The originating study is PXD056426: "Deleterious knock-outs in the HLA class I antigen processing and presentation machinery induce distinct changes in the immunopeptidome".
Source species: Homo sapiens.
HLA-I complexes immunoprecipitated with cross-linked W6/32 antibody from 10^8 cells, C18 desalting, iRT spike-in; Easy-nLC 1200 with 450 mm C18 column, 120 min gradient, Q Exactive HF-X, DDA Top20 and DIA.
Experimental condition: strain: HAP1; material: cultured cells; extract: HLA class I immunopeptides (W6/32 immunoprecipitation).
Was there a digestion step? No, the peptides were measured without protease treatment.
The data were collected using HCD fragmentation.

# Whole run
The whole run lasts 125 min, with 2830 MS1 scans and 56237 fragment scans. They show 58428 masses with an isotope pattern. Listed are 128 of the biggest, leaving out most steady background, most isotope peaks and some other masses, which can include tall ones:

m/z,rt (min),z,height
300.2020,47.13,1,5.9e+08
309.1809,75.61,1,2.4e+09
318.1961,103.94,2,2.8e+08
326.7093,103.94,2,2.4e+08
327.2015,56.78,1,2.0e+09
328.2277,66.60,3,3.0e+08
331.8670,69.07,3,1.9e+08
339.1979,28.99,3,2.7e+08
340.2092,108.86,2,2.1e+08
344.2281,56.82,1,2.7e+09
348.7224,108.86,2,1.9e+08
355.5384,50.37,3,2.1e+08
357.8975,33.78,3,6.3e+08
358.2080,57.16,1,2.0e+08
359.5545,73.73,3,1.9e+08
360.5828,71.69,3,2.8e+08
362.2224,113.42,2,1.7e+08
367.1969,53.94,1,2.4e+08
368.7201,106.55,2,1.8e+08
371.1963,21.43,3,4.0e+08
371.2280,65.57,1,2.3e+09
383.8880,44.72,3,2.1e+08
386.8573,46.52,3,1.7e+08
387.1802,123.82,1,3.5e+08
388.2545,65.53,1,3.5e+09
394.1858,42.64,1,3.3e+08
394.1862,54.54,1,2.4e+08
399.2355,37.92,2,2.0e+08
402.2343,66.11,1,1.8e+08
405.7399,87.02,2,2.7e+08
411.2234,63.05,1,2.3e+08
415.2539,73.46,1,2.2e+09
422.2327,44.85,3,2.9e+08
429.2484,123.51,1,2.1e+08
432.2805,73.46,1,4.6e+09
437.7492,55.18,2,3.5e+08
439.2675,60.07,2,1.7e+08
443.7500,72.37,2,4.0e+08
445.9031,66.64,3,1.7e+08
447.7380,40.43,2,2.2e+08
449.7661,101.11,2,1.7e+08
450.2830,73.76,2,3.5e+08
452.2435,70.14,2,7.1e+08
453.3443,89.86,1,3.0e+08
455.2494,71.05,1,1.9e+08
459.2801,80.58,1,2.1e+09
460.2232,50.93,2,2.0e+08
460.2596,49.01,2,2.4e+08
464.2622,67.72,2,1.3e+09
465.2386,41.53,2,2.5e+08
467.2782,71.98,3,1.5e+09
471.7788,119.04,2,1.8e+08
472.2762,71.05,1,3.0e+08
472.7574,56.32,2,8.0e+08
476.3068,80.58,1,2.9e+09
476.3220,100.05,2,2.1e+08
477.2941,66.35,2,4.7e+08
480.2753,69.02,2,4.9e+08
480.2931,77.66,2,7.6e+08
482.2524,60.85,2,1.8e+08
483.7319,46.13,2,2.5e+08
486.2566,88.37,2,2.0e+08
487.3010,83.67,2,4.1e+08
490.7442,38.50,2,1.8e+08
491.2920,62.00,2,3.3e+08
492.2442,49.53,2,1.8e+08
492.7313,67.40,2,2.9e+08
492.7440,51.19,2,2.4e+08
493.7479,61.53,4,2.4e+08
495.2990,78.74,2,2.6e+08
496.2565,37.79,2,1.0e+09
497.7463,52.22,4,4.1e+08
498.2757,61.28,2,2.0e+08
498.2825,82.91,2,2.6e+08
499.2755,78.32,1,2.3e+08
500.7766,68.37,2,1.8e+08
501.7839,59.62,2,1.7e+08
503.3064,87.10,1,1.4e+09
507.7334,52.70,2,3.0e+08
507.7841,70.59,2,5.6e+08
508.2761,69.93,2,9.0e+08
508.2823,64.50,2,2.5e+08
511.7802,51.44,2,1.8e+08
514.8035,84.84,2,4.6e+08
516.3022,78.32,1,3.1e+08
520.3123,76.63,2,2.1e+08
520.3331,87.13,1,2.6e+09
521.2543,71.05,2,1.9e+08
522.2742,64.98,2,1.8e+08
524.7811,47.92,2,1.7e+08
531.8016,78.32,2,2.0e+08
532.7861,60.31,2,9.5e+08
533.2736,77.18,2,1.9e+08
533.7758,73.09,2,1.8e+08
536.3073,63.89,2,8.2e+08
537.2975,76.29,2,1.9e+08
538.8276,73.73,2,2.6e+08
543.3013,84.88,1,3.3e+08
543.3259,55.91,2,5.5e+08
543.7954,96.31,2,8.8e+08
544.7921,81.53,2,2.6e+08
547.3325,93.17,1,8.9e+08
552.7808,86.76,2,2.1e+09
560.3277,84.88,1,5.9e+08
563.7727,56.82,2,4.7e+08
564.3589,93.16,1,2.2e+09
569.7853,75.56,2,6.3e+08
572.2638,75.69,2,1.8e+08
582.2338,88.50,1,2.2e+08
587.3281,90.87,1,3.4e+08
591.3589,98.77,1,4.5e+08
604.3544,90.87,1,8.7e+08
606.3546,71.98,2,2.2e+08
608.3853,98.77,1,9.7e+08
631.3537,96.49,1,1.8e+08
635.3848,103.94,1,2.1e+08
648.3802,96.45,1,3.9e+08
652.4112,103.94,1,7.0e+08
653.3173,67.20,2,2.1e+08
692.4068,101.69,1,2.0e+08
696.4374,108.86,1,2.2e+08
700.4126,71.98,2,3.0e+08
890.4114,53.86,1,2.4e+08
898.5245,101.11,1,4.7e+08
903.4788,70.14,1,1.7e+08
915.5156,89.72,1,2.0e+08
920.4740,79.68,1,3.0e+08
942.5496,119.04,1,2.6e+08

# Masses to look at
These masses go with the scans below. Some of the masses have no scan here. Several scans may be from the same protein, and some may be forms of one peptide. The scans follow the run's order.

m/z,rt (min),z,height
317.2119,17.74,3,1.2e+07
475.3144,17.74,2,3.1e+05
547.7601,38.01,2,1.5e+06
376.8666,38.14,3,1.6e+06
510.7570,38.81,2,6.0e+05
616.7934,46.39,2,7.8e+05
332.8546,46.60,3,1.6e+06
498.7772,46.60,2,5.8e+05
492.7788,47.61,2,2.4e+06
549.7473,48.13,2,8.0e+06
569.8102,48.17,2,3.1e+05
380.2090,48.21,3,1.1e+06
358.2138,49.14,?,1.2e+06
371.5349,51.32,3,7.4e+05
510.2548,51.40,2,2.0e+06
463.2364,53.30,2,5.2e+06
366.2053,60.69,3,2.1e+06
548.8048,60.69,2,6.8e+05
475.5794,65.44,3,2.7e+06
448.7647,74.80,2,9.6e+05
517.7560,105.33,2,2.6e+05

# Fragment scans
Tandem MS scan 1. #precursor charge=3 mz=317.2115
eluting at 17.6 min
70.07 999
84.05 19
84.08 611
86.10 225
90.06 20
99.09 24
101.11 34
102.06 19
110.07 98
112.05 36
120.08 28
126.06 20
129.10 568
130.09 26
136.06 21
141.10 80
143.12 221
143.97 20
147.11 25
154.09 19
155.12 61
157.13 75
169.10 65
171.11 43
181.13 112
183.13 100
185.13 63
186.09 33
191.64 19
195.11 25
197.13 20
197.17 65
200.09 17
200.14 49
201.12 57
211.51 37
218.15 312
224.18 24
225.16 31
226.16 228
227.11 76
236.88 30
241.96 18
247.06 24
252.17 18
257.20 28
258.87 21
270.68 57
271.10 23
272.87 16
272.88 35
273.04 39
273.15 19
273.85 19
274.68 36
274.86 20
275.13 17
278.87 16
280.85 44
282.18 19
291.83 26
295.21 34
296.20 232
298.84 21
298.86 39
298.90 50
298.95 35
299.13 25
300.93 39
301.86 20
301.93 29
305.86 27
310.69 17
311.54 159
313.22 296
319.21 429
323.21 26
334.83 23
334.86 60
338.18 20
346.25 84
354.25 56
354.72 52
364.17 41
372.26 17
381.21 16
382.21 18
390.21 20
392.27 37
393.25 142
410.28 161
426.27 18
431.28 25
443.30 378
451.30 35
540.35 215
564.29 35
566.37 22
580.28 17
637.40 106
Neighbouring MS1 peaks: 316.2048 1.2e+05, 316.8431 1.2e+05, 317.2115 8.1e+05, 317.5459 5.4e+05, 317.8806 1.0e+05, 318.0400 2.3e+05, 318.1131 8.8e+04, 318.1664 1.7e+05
Ions assigned: 90.06 [y1], 218.15 [y2], 346.25 [y3], 443.30 [y4], 540.35 [y5], 270.68 [y5²⁺], 637.40 [y6], 319.21 [y6²⁺], 354.72 [y7²⁺], 313.22 [b3], 410.28 [b4], 200.14 [y2-H2O], 201.12 [y2-NH3], 426.27 [y4-NH3], 310.69 [y6-NH3²⁺], 224.18 [b2-H2O], 225.16 [b2-NH3], 295.21 [b3-H2O], 296.20 [b3-NH3], 392.27 [b4-H2O], 393.25 [b4-NH3], 197.13 [b4-NH3²⁺], 101.11 [a1], 311.54 [precursor-NH3³⁺], 141.10 [int. AP-CO], 157.13 [int. LA-CO], 169.10 [int. AP], 185.13 [int. LA], 195.11 [int. PP], 226.16 [int. PK], 257.20 [int. KK], 282.18 [int. LAP], 323.21 [int. PPK], 354.25 [int. PKK], 451.30 [int. PPKK], 70.07 [imm P], 84.08 [imm K-NH3], 86.10 [imm L/I]
ID: KLAPPPKKA
Estimated probability: 0.99

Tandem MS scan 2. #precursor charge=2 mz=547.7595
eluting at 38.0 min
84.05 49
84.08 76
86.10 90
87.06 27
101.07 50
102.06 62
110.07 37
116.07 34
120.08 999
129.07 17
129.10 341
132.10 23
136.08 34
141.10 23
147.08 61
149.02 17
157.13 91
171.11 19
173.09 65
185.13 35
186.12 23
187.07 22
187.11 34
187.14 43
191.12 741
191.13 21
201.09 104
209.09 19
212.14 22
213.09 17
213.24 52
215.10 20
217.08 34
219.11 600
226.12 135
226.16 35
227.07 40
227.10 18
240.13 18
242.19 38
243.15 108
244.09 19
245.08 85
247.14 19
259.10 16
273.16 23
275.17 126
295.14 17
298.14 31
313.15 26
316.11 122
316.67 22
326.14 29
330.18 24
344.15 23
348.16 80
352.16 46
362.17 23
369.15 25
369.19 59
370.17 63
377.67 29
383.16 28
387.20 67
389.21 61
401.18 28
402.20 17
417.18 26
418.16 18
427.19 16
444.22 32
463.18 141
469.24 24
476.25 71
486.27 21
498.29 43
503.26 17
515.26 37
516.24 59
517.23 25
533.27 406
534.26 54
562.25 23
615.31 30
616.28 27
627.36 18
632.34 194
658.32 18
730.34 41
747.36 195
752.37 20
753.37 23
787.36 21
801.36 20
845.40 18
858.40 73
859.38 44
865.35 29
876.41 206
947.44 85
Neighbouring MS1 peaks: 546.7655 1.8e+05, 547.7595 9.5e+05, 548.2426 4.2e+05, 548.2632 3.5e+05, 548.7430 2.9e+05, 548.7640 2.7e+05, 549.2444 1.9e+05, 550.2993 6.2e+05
Ions assigned: 147.08 [y2], 275.17 [y3], 389.21 [y4], 476.25 [y5], 533.27 [y6], 632.34 [y7], 316.67 [y7²⁺], 747.36 [y8], 876.41 [y9], 947.44 [y10], 219.11 [b2], 348.16 [b3], 463.18 [b4], 562.25 [b5], 129.07 [y2-H2O], 515.26 [y6-H2O], 516.24 [y6-NH3], 615.31 [y7-NH3], 730.34 [y8-NH3], 858.40 [y9-H2O], 859.38 [y9-NH3], 191.12 [a2], 534.26 [a5], 173.09 [int. AE-CO], 186.12 [int. KG], 187.11 [int. DV-CO], 201.09 [int. AE], 215.10 [int. DV], 217.08 [int. ED-CO], 227.07 [int. ED-H2O], 243.15 [int. NK], 245.08 [int. ED], 259.10 [int. GSN], 316.11 [int. AED], 326.14 [int. EDV-H2O], 330.18 [int. SNK], 344.15 [int. EDV], 387.20 [int. GSNK], 84.05 [imm E-H2O], 84.08 [imm K-NH3], 87.06 [imm N], 102.06 [imm E], 120.08 [imm F]
ID: FAEDVGSNKGA
Estimated probability: 0.99

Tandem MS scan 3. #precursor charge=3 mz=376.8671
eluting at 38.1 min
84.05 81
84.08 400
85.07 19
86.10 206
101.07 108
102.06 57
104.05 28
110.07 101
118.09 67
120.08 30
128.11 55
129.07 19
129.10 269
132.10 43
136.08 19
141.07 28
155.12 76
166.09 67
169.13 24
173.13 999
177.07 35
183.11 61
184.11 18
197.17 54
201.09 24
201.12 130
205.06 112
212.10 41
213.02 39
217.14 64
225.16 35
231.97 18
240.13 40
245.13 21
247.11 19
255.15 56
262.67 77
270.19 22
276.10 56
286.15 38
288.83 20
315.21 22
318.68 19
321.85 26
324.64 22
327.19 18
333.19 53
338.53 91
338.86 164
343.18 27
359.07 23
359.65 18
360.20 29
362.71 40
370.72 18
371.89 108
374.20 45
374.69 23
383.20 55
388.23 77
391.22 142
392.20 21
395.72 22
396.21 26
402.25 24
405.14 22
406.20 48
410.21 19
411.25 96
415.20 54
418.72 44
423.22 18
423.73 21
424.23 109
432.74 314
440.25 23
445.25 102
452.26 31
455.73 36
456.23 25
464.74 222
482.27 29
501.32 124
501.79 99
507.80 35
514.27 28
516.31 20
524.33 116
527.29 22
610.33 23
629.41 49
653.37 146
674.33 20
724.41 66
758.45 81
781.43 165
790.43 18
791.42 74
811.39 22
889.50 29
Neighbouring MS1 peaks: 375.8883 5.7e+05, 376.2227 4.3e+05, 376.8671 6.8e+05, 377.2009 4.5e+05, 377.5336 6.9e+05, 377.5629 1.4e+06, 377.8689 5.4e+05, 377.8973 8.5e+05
Ions assigned: 118.09 [y1], 255.15 [y2], 411.25 [y3], 524.33 [y4], 262.67 [y4²⁺], 653.37 [y5], 327.19 [y5²⁺], 724.41 [y6], 362.71 [y6²⁺], 781.43 [y7], 391.22 [y7²⁺], 464.74 [y8²⁺], 514.27 [y9²⁺], 343.18 [y9³⁺], 201.12 [b2], 432.74 [y8-CH4SO²⁺], 455.73 [y8-H2O²⁺], 456.23 [y8-NH3²⁺], 482.27 [y9-CH4SO²⁺], 183.11 [b2-H2O], 173.13 [a2], 276.10 [int. M(+15.99)GA], 405.14 [int. M(+15.99)GAE], 84.05 [imm E-H2O], 86.10 [imm L/I], 102.06 [imm E], 104.05 [imm M], 110.07 [imm H]
ID: TVM(+15.99)GAEIRHV
Estimated probability: 0.70
Next best: TVM(+15.99)GAELRHV (0.30)
Likely also present: KIMEKIRNV (3+), giving 388.23 [y3], 501.32 [y4], 629.41 [y5], 758.45 [y6], 889.50 [y7]

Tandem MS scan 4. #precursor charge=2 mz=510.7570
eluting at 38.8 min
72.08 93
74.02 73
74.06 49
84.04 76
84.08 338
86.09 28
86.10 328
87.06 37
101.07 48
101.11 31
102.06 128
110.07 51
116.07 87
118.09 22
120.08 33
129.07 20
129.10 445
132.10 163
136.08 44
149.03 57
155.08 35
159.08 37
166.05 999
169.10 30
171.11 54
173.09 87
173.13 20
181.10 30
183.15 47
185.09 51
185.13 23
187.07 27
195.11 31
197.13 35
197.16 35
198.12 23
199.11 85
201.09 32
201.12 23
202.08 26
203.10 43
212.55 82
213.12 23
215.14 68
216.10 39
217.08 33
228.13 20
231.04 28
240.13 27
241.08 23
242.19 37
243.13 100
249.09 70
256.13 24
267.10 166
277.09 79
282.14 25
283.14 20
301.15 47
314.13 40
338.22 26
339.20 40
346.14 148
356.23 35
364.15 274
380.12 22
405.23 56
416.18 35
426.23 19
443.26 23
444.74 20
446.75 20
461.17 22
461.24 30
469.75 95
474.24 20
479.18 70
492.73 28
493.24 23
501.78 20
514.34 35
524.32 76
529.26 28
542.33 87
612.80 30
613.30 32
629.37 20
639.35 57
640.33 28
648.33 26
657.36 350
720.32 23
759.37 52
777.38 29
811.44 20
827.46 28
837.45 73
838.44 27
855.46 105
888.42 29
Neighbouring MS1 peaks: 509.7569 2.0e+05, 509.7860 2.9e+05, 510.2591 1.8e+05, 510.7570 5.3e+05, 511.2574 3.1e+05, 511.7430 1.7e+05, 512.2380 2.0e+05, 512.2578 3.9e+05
Ions assigned: 166.05 [y1], 267.10 [y2], 364.15 [y3], 479.18 [y4], 242.19 [b2], 356.23 [b3], 443.26 [b4], 542.33 [b5], 657.36 [b6], 855.46 [b8], 102.06 [y1-CH4SO], 203.10 [y2-CH4SO], 249.09 [y2-H2O], 346.14 [y3-H2O], 461.17 [y4-H2O], 338.22 [b3-H2O], 339.20 [b3-NH3], 426.23 [b4-NH3], 524.32 [b5-H2O], 639.35 [b6-H2O], 640.33 [b6-NH3], 837.45 [b8-H2O], 838.44 [b8-NH3], 101.11 [a1], 514.34 [a5], 827.46 [a8], 171.11 [int. PT-CO], 181.10 [int. PT-H2O], 199.11 [int. PT], 202.08 [int. NS], 228.13 [int. LN], 283.14 [int. NSV-H2O], 301.15 [int. NSV], 314.13 [int. DPT], 416.18 [int. NSVD], 72.08 [imm V], 74.06 [imm T], 84.08 [imm K-NH3], 86.10 [imm L/I], 87.06 [imm N]
ID: KLNSVDPTM(+15.99)
Estimated probability: 0.99

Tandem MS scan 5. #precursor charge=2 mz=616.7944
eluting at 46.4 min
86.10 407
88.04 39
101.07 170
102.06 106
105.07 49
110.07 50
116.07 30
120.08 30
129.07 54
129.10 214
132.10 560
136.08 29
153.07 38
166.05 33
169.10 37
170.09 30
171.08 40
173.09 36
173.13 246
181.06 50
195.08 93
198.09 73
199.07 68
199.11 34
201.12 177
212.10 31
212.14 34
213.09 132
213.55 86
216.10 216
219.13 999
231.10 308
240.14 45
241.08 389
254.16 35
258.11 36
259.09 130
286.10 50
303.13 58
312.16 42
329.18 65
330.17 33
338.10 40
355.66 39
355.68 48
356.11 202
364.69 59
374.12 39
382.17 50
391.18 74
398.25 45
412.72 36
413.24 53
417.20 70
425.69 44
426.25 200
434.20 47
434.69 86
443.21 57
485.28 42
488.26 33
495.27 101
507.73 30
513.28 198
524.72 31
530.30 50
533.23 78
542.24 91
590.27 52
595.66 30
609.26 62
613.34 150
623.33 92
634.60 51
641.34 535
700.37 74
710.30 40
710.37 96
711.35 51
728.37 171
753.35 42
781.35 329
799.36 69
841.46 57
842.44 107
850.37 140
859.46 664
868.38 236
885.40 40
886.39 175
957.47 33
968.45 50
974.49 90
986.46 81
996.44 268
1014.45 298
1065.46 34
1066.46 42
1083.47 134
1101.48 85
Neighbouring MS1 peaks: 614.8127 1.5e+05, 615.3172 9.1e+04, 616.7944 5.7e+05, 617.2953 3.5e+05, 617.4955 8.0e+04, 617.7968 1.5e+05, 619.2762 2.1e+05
Ions assigned: 132.10 [y1], 219.13 [y2], 859.46 [y8], 974.49 [y9], 259.09 [b2], 374.12 [b3], 799.36 [b7], 886.39 [b8], 1014.45 [b9], 507.73 [b9²⁺], 1101.48 [b10], 201.12 [y2-H2O], 329.18 [y3-H2O], 330.17 [y3-NH3], 417.20 [y4-NH3], 841.46 [y8-H2O], 842.44 [y8-NH3], 957.47 [y9-NH3], 241.08 [b2-H2O], 356.11 [b3-H2O], 609.26 [b5-H2O], 355.66 [b6-H2O²⁺], 781.35 [b7-H2O], 391.18 [b7-H2O²⁺], 868.38 [b8-H2O], 434.69 [b8-H2O²⁺], 996.44 [b9-H2O], 1083.47 [b10-H2O], 542.24 [b10-H2O²⁺], 102.06 [a1], 231.10 [a2], 986.46 [a9], 173.09 [int. TA], 198.09 [int. SQ-H2O], 213.09 [int. DP], 216.10 [int. SQ], 254.16 [int. PR], 303.13 [int. SQS], 426.25 [int. PRTA], 513.28 [int. PRTAS], 641.34 [int. PRTASQ], 86.10 [imm L/I], 88.04 [imm D], 101.07 [imm Q]
ID: EEDPRTASQSL
Estimated probability: 0.99

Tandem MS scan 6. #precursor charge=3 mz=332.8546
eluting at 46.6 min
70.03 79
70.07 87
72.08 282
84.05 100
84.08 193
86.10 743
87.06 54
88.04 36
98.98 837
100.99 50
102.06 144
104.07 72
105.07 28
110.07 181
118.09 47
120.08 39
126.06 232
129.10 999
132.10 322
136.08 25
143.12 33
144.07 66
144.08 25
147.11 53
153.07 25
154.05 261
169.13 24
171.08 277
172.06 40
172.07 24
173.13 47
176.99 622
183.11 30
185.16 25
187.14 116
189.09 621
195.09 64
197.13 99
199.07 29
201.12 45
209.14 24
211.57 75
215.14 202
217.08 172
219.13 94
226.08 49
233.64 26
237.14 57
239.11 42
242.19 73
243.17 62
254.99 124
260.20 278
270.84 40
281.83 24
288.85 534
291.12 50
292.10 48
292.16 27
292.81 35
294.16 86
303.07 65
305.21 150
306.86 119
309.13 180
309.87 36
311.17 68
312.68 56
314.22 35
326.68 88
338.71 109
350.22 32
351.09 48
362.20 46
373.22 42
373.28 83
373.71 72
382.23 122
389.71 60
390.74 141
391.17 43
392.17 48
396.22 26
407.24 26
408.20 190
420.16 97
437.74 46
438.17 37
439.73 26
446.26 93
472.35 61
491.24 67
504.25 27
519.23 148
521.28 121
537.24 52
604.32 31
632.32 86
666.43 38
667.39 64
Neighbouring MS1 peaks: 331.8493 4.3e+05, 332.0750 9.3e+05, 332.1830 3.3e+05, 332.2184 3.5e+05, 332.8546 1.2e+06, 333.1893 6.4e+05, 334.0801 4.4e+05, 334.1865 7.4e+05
Ions assigned: 132.10 [y1], 260.20 [y2], 373.28 [y3], 187.14 [y3²⁺], 472.35 [y4], 305.21 [y5²⁺], 666.43 [y6], 390.74 [y7²⁺], 217.08 [b2], 242.19 [y2-H2O], 243.17 [y2-NH3], 382.23 [y7-NH3²⁺], 446.26 [y8-H2O²⁺], 199.07 [b2-H2O], 189.09 [a2], 294.16 [int. GHV], 309.13 [int. NGH], 350.22 [int. HVI], 407.24 [int. GHVI], 408.20 [int. NGHV], 438.17 [int. ENGH], 72.08 [imm V], 84.05 [imm E-H2O], 84.08 [imm K-NH3], 86.10 [imm L/I], 87.06 [imm N], 102.06 [imm E], 110.07 [imm H]
ID: SENGHVIKL
Estimated probability: 0.99

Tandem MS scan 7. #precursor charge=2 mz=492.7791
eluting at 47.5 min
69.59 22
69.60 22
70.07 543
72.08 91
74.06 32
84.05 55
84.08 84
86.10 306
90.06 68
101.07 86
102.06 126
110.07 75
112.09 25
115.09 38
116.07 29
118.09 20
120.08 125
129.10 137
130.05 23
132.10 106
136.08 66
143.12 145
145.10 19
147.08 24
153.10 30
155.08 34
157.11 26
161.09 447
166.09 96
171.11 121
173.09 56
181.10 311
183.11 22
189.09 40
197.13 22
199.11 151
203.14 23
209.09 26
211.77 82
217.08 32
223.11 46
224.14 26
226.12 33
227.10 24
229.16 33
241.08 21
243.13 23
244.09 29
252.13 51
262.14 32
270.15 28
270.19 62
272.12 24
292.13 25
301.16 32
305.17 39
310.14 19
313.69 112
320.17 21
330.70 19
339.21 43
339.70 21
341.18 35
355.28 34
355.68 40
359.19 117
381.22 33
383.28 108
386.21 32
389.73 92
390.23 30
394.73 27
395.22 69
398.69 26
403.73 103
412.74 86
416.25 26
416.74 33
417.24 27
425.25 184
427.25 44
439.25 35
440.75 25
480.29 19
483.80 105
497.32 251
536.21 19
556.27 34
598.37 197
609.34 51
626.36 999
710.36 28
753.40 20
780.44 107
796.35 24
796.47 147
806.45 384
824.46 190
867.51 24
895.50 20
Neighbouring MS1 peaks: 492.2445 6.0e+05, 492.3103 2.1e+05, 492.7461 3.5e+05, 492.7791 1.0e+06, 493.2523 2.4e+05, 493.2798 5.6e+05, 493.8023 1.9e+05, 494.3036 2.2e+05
Ions assigned: 90.06 [y1], 161.09 [y2], 262.14 [y3], 359.19 [y4], 270.19 [b2], 383.28 [b3], 497.32 [b4], 626.36 [b5], 313.69 [b5²⁺], 824.46 [b7], 412.74 [b7²⁺], 895.50 [b8], 341.18 [y4-H2O], 480.29 [b4-NH3], 609.34 [b5-NH3], 305.17 [b5-NH3²⁺], 806.45 [b7-H2O], 403.73 [b7-H2O²⁺], 439.25 [b8-H2O²⁺], 355.28 [a3], 598.37 [a5], 796.47 [a7], 867.51 [a8], 145.10 [int. TA-CO], 155.08 [int. TA-H2O], 171.11 [int. PT-CO], 173.09 [int. TA], 181.10 [int. PT-H2O], 199.11 [int. PT], 209.09 [int. EP-H2O], 227.10 [int. EP], 244.09 [int. NE], 252.13 [int. PTA-H2O], 270.15 [int. PTA], 70.07 [imm P], 74.06 [imm T], 84.05 [imm E-H2O], 86.10 [imm L/I], 102.06 [imm E], 112.09 [imm R-NH3]
ID: RIINEPTAA
Estimated probability: 0.99

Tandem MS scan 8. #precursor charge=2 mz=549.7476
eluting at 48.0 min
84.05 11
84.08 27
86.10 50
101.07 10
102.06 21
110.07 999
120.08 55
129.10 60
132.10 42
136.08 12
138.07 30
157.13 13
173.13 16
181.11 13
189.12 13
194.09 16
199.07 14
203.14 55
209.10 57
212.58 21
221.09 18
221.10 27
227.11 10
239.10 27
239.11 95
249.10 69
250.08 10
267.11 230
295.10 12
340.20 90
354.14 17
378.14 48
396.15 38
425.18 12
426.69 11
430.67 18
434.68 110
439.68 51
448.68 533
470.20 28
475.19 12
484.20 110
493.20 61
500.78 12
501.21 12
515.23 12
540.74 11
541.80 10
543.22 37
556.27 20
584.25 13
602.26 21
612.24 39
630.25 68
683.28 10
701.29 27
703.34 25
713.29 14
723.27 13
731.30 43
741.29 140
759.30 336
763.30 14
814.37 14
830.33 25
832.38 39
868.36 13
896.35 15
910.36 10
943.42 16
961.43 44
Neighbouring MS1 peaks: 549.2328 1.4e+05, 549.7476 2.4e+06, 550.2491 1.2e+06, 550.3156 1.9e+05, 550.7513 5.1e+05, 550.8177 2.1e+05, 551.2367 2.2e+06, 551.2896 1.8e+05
Ions assigned: 132.10 [y1], 203.14 [y2], 340.20 [y3], 556.27 [y5], 703.34 [y6], 832.38 [y7], 961.43 [y8], 267.11 [b2], 396.15 [b3], 543.22 [b4], 630.25 [b5], 759.30 [b6], 896.35 [b7], 448.68 [b7²⁺], 484.20 [b8²⁺], 814.37 [y7-H2O], 943.42 [y8-H2O], 249.10 [b2-H2O], 378.14 [b3-H2O], 612.24 [b5-H2O], 741.29 [b6-H2O], 439.68 [b7-H2O²⁺], 475.19 [b8-H2O²⁺], 239.11 [a2], 515.23 [a4], 602.26 [a5], 731.30 [a6], 868.36 [a7], 540.74 [precursor-H2O²⁺], 181.11 [int. HA-CO], 209.10 [int. HA], 354.14 [int. SEH], 425.18 [int. SEHA], 501.21 [int. FSEH], 84.05 [imm E-H2O], 86.10 [imm L/I], 102.06 [imm E], 110.07 [imm H], 120.08 [imm F]
ID: HEEFSEHAL
Estimated probability: 0.99

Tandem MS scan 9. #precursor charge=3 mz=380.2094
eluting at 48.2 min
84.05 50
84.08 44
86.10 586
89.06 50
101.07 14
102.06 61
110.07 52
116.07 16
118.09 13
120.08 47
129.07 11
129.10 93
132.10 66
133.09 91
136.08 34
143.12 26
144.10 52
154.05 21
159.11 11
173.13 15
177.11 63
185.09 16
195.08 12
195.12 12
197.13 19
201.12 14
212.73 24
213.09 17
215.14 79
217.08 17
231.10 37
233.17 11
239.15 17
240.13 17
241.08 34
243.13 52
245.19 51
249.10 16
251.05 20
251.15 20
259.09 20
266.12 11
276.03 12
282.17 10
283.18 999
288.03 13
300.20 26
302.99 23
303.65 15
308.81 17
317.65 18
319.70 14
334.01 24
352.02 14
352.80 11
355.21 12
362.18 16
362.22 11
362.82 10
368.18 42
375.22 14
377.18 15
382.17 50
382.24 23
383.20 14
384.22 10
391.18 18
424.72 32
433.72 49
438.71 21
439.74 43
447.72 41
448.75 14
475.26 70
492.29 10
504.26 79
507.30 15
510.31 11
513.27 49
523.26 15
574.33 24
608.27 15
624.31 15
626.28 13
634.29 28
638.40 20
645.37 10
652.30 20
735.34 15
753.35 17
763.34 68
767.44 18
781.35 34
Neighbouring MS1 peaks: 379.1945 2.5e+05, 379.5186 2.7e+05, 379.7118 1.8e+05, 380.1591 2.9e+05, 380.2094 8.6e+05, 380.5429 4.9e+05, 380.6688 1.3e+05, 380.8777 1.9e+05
Ions assigned: 132.10 [y1], 245.19 [y2], 382.24 [y3], 510.31 [y4], 638.40 [y5], 319.70 [y5²⁺], 767.44 [y6], 384.22 [y6²⁺], 448.75 [y7²⁺], 513.27 [y8²⁺], 243.13 [b2], 447.72 [b7²⁺], 504.26 [b8²⁺], 492.29 [y4-H2O], 375.22 [y6-H2O²⁺], 439.74 [y7-H2O²⁺], 438.71 [b7-H2O²⁺], 215.14 [a2], 507.30 [int. KQHL], 523.26 [int. EKQH], 84.05 [imm E-H2O], 84.08 [imm K-NH3], 86.10 [imm L/I], 101.07 [imm Q], 102.06 [imm E], 110.07 [imm H]
ID: LEEEKQHLL
Estimated probability: 0.99

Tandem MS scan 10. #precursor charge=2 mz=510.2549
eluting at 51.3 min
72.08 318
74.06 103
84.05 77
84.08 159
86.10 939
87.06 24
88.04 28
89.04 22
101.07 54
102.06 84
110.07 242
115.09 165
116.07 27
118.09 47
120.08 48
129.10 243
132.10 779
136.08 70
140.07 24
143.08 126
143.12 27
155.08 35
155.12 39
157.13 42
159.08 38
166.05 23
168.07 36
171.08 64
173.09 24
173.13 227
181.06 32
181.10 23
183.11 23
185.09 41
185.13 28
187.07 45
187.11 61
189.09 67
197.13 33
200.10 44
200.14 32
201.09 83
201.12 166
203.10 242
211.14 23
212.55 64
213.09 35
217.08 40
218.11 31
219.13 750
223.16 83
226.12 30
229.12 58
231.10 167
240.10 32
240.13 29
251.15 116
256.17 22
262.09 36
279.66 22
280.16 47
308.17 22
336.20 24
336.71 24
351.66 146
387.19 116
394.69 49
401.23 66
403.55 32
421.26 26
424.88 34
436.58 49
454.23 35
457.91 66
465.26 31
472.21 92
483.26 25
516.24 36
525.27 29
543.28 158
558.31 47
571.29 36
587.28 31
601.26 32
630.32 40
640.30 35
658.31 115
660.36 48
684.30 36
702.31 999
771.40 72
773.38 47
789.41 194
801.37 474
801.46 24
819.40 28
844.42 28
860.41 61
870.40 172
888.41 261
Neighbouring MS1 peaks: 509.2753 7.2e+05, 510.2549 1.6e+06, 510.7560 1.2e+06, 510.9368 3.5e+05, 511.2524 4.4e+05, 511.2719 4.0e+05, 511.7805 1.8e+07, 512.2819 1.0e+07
Ions assigned: 132.10 [y1], 219.13 [y2], 660.36 [y6], 789.41 [y7], 231.10 [b2], 516.24 [b4], 587.28 [b5], 702.31 [b6], 351.66 [b6²⁺], 801.37 [b7], 888.41 [b8], 201.12 [y2-H2O], 771.40 [y7-H2O], 213.09 [b2-H2O], 684.30 [b6-H2O], 870.40 [b8-H2O], 74.06 [a1], 203.10 [a2], 773.38 [a7], 860.41 [a8], 159.08 [int. AD-CO], 187.07 [int. AD], 187.11 [int. VS], 472.21 [int. ERAD], 72.08 [imm V], 84.05 [imm E-H2O], 86.10 [imm L/I], 88.04 [imm D], 102.06 [imm E]
ID: TEERADVSL
Estimated probability: 0.99

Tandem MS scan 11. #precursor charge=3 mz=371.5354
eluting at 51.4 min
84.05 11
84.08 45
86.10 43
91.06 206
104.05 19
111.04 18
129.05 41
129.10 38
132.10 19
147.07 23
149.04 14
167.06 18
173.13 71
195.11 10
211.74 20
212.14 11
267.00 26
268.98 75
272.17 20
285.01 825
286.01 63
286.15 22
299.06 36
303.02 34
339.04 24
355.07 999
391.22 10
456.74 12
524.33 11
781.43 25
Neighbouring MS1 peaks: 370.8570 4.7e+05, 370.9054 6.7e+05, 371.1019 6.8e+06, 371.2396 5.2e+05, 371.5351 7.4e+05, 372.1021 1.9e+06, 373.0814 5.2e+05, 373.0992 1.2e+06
Ions assigned: 524.33 [y4], 781.43 [y7], 391.22 [y7²⁺], 456.74 [y8²⁺], 173.13 [a2], 84.05 [imm E-H2O], 86.10 [imm L/I], 104.05 [imm M]
ID: TVMGAEIRHV
Estimated probability: 0.60
Next best: TVMGAELRHV (0.25)

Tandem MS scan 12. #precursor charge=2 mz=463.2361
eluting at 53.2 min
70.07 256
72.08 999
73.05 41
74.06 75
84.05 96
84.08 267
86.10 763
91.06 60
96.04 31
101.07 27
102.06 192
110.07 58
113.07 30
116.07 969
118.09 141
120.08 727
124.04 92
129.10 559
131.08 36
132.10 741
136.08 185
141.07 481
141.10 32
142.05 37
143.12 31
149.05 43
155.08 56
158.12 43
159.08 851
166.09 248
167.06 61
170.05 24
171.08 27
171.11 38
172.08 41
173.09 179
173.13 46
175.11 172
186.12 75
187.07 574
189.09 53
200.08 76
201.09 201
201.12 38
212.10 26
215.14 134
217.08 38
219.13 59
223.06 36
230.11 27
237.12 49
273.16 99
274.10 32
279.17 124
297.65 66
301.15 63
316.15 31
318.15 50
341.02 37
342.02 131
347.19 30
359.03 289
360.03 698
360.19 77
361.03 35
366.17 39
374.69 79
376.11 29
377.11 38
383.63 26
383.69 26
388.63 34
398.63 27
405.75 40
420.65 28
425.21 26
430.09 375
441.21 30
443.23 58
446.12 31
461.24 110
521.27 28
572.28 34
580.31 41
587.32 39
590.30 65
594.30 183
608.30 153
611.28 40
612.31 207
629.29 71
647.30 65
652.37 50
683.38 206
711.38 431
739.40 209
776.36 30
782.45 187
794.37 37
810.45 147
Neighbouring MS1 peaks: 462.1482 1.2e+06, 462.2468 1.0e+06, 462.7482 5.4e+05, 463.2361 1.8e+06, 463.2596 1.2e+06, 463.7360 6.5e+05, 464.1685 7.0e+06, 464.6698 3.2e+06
Ions assigned: 132.10 [y1], 279.17 [y2], 652.37 [y6], 739.40 [y7], 187.07 [b2], 274.10 [b3], 230.11 [b5²⁺], 647.30 [b7], 794.37 [b8], 441.21 [b5-H2O], 629.29 [b7-H2O], 776.36 [b8-H2O], 159.08 [a2], 273.16 [int. SGK], 360.19 [int. SGKS], 74.06 [imm T], 84.05 [imm E-H2O], 84.08 [imm K-NH3], 86.10 [imm L/I], 102.06 [imm E], 120.08 [imm F]
ID: GESGKSTFL
Estimated probability: 0.75
Next best: GESGKSTFI (0.20)

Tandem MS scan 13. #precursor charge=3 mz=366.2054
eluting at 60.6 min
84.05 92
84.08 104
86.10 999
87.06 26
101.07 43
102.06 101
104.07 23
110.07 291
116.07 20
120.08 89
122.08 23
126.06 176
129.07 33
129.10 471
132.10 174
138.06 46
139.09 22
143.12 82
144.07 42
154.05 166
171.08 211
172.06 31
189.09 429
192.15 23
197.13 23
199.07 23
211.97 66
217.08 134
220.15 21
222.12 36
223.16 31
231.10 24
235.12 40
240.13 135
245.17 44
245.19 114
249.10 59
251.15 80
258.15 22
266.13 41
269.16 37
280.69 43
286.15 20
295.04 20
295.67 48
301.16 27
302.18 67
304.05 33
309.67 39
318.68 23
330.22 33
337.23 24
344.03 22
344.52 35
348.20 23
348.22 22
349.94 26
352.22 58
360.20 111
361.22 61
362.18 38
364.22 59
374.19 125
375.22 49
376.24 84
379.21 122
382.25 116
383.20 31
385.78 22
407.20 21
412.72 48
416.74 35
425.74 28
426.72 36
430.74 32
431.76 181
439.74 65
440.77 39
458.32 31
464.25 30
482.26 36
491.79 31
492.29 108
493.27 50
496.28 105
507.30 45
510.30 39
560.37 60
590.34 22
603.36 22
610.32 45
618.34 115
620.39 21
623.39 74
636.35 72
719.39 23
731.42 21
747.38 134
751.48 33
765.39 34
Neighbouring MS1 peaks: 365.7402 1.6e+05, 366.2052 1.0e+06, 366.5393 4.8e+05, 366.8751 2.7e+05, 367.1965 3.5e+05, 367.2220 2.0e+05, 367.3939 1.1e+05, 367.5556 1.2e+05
Ions assigned: 132.10 [y1], 245.19 [y2], 382.25 [y3], 510.30 [y4], 623.39 [y5], 751.48 [y6], 376.24 [y6²⁺], 440.77 [y7²⁺], 217.08 [b2], 426.72 [b7²⁺], 492.29 [y4-H2O], 493.27 [y4-NH3], 431.76 [y7-H2O²⁺], 496.28 [y8-H2O²⁺], 199.07 [b2-H2O], 189.09 [a2], 379.21 [int. LQH], 507.30 [int. KLQH], 84.05 [imm E-H2O], 84.08 [imm K-NH3], 86.10 [imm L/I], 101.07 [imm Q], 102.06 [imm E], 110.07 [imm H]
ID: SEEKLQHLL
Estimated probability: 0.99

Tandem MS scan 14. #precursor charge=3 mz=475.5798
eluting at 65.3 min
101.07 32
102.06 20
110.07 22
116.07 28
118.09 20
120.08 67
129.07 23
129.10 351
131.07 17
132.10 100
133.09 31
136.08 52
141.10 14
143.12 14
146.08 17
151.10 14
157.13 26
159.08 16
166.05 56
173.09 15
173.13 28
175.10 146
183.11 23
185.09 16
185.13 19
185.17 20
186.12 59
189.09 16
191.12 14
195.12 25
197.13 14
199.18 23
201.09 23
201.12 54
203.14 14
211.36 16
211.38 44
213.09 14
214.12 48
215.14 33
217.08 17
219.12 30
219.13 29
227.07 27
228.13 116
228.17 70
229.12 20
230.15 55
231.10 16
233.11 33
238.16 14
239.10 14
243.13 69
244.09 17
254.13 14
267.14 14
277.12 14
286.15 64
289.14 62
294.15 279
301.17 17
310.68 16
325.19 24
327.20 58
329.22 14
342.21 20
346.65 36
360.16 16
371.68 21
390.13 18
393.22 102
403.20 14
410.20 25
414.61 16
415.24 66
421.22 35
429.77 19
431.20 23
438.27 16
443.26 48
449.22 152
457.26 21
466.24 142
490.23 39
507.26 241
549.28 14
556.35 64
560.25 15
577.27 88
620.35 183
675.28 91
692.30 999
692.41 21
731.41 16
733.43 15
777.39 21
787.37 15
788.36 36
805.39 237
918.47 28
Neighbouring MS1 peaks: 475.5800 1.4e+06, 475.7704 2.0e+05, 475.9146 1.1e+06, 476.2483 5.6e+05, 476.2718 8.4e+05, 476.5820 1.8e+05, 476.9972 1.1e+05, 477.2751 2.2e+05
Ions assigned: 166.05 [y1], 294.15 [y2], 393.22 [y3], 507.26 [y4], 254.13 [y4²⁺], 620.35 [y5], 310.68 [y5²⁺], 733.43 [y6], 286.15 [b2], 449.22 [b3], 577.27 [b4], 289.14 [b4²⁺], 692.30 [b5], 346.65 [b5²⁺], 805.39 [b6], 918.47 [b7], 230.15 [y2-CH4SO], 277.12 [y2-NH3], 329.22 [y3-CH4SO], 443.26 [y4-CH4SO], 490.23 [y4-NH3], 556.35 [y5-CH4SO], 431.20 [b3-H2O], 560.25 [b4-NH3], 675.28 [b5-NH3], 787.37 [b6-H2O], 788.36 [b6-NH3], 421.22 [a3], 549.28 [a4], 777.39 [a6], 186.12 [int. NV-CO], 201.12 [int. DL-CO], 214.12 [int. NV], 228.13 [int. LN], 228.17 [int. VK], 229.12 [int. DL], 244.09 [int. QD], 327.20 [int. LNV], 342.21 [int. NVK], 101.07 [imm Q], 102.06 [imm E], 136.08 [imm Y]
ID: REYQDLLNVKM(+15.99)
Estimated probability: 0.99

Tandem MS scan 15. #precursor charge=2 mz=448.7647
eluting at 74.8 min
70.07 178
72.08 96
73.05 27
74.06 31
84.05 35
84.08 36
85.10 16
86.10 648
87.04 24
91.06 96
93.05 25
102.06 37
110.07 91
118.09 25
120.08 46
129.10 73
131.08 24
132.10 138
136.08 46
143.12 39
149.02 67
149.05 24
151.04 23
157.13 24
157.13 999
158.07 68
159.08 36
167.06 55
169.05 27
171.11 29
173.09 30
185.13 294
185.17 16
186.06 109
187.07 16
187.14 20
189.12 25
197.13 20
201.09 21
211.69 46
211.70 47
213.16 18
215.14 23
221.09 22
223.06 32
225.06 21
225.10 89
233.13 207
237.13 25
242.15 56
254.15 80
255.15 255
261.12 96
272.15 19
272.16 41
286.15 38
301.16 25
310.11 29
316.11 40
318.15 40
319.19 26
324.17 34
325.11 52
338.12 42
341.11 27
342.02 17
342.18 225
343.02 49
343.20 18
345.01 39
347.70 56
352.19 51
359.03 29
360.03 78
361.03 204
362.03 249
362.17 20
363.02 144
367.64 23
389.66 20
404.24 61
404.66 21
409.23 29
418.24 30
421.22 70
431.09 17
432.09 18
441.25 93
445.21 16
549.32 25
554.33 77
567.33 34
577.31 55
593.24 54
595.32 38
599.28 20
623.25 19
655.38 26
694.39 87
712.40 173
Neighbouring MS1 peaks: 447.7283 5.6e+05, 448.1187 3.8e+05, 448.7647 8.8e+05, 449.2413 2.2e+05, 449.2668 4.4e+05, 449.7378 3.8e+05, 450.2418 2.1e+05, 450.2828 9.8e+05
Ions assigned: 118.09 [y1], 255.15 [y2], 342.18 [y3], 441.25 [y4], 554.33 [y5], 655.38 [y6], 712.40 [y7], 185.13 [b2], 242.15 [b3], 343.20 [b4], 237.13 [y2-H2O], 324.17 [y3-H2O], 319.19 [y6-H2O²⁺], 694.39 [y7-H2O], 347.70 [y7-H2O²⁺], 404.24 [y8-H2O²⁺], 157.13 [a2], 131.08 [int. GT-CO], 143.12 [int. LG-CO], 159.08 [int. GT], 171.11 [int. LG], 185.17 [int. LV-CO], 187.14 [int. TL-CO], 197.13 [int. TL-H2O], 213.16 [int. LV], 215.14 [int. TL], 225.10 [int. SH], 254.15 [int. LGT-H2O], 272.16 [int. LGT], 72.08 [imm V], 74.06 [imm T], 86.10 [imm L/I], 110.07 [imm H]
ID: ALGTLVSHV
Estimated probability: 0.99

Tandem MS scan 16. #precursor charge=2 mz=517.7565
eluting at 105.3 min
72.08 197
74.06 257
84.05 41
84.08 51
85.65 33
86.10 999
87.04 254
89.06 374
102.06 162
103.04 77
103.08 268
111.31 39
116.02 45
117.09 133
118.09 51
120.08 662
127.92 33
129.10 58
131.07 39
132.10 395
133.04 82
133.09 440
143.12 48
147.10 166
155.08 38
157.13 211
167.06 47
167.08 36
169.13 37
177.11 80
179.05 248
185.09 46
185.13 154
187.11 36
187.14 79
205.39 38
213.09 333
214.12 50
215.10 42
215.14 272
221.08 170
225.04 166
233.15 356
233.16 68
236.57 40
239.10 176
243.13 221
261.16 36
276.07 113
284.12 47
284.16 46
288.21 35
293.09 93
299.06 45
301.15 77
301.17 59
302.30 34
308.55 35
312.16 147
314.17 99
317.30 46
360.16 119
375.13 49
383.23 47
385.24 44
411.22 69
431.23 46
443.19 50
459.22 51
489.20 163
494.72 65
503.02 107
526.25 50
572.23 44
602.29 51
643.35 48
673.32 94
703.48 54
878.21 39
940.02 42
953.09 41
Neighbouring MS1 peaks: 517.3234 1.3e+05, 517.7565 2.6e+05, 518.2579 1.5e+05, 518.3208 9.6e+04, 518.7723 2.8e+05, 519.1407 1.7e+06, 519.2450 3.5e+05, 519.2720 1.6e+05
Ions assigned: 132.10 [y1], 233.15 [y2], 243.13 [b2], 314.17 [b3], 411.22 [b4], 526.25 [b5], 673.32 [b6], 215.14 [a2], 383.23 [a4], 284.12 [int. APD], 360.16 [int. PDF], 489.20 [int. PDFE], 74.06 [imm T], 84.05 [imm E-H2O], 86.10 [imm L/I], 102.06 [imm E], 120.08 [imm F]
ID: IEAPDFETL
Estimated probability: 0.99

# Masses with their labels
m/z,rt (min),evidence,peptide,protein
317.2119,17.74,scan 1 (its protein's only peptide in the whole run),KLAPPPKKA,PEA15 (rests on one peptide)
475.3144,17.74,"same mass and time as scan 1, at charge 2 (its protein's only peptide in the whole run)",KLAPPPKKA,PEA15 (rests on one peptide)
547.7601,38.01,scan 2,FAEDVGSNKGA,APP
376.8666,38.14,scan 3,TVM(+15.99)GAEIRHV (I or L uncertain),MYL6 (or a close relative)
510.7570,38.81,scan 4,KLNSVDPTM(+15.99),MGA
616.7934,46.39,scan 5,EEDPRTASQSL,SATB2
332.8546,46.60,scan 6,SENGHVIKL,DPP10
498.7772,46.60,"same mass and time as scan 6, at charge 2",SENGHVIKL,DPP10
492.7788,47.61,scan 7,RIINEPTAA,HSPA8 (or a close relative)
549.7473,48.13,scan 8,HEEFSEHAL,DIS3
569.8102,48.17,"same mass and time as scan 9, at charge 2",LEEEKQHLL,KLC2
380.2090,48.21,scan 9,LEEEKQHLL,KLC2
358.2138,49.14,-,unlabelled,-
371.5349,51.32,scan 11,TVMGAEIRHV (I or L uncertain),MYL6 (or a close relative)
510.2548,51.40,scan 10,TEERADVSL,MGA
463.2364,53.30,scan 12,GESGKSTFL (I or L uncertain),GNA12 (or a close relative)
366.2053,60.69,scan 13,SEEKLQHLL,HMGXB3
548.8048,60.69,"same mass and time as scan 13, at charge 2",SEEKLQHLL,HMGXB3
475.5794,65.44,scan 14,REYQDLLNVKM(+15.99),VIM (or a close relative)
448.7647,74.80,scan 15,ALGTLVSHV,GCN1
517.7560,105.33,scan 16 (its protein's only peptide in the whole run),IEAPDFETL,MPP2 (rests on one peptide)

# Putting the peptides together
- Scans 4 and 10: 2 peptides of MAX gene-associated protein (MGA, Q8IWI9). These scans cover residues 733-741 and 1013-1021 of its 3065 residues.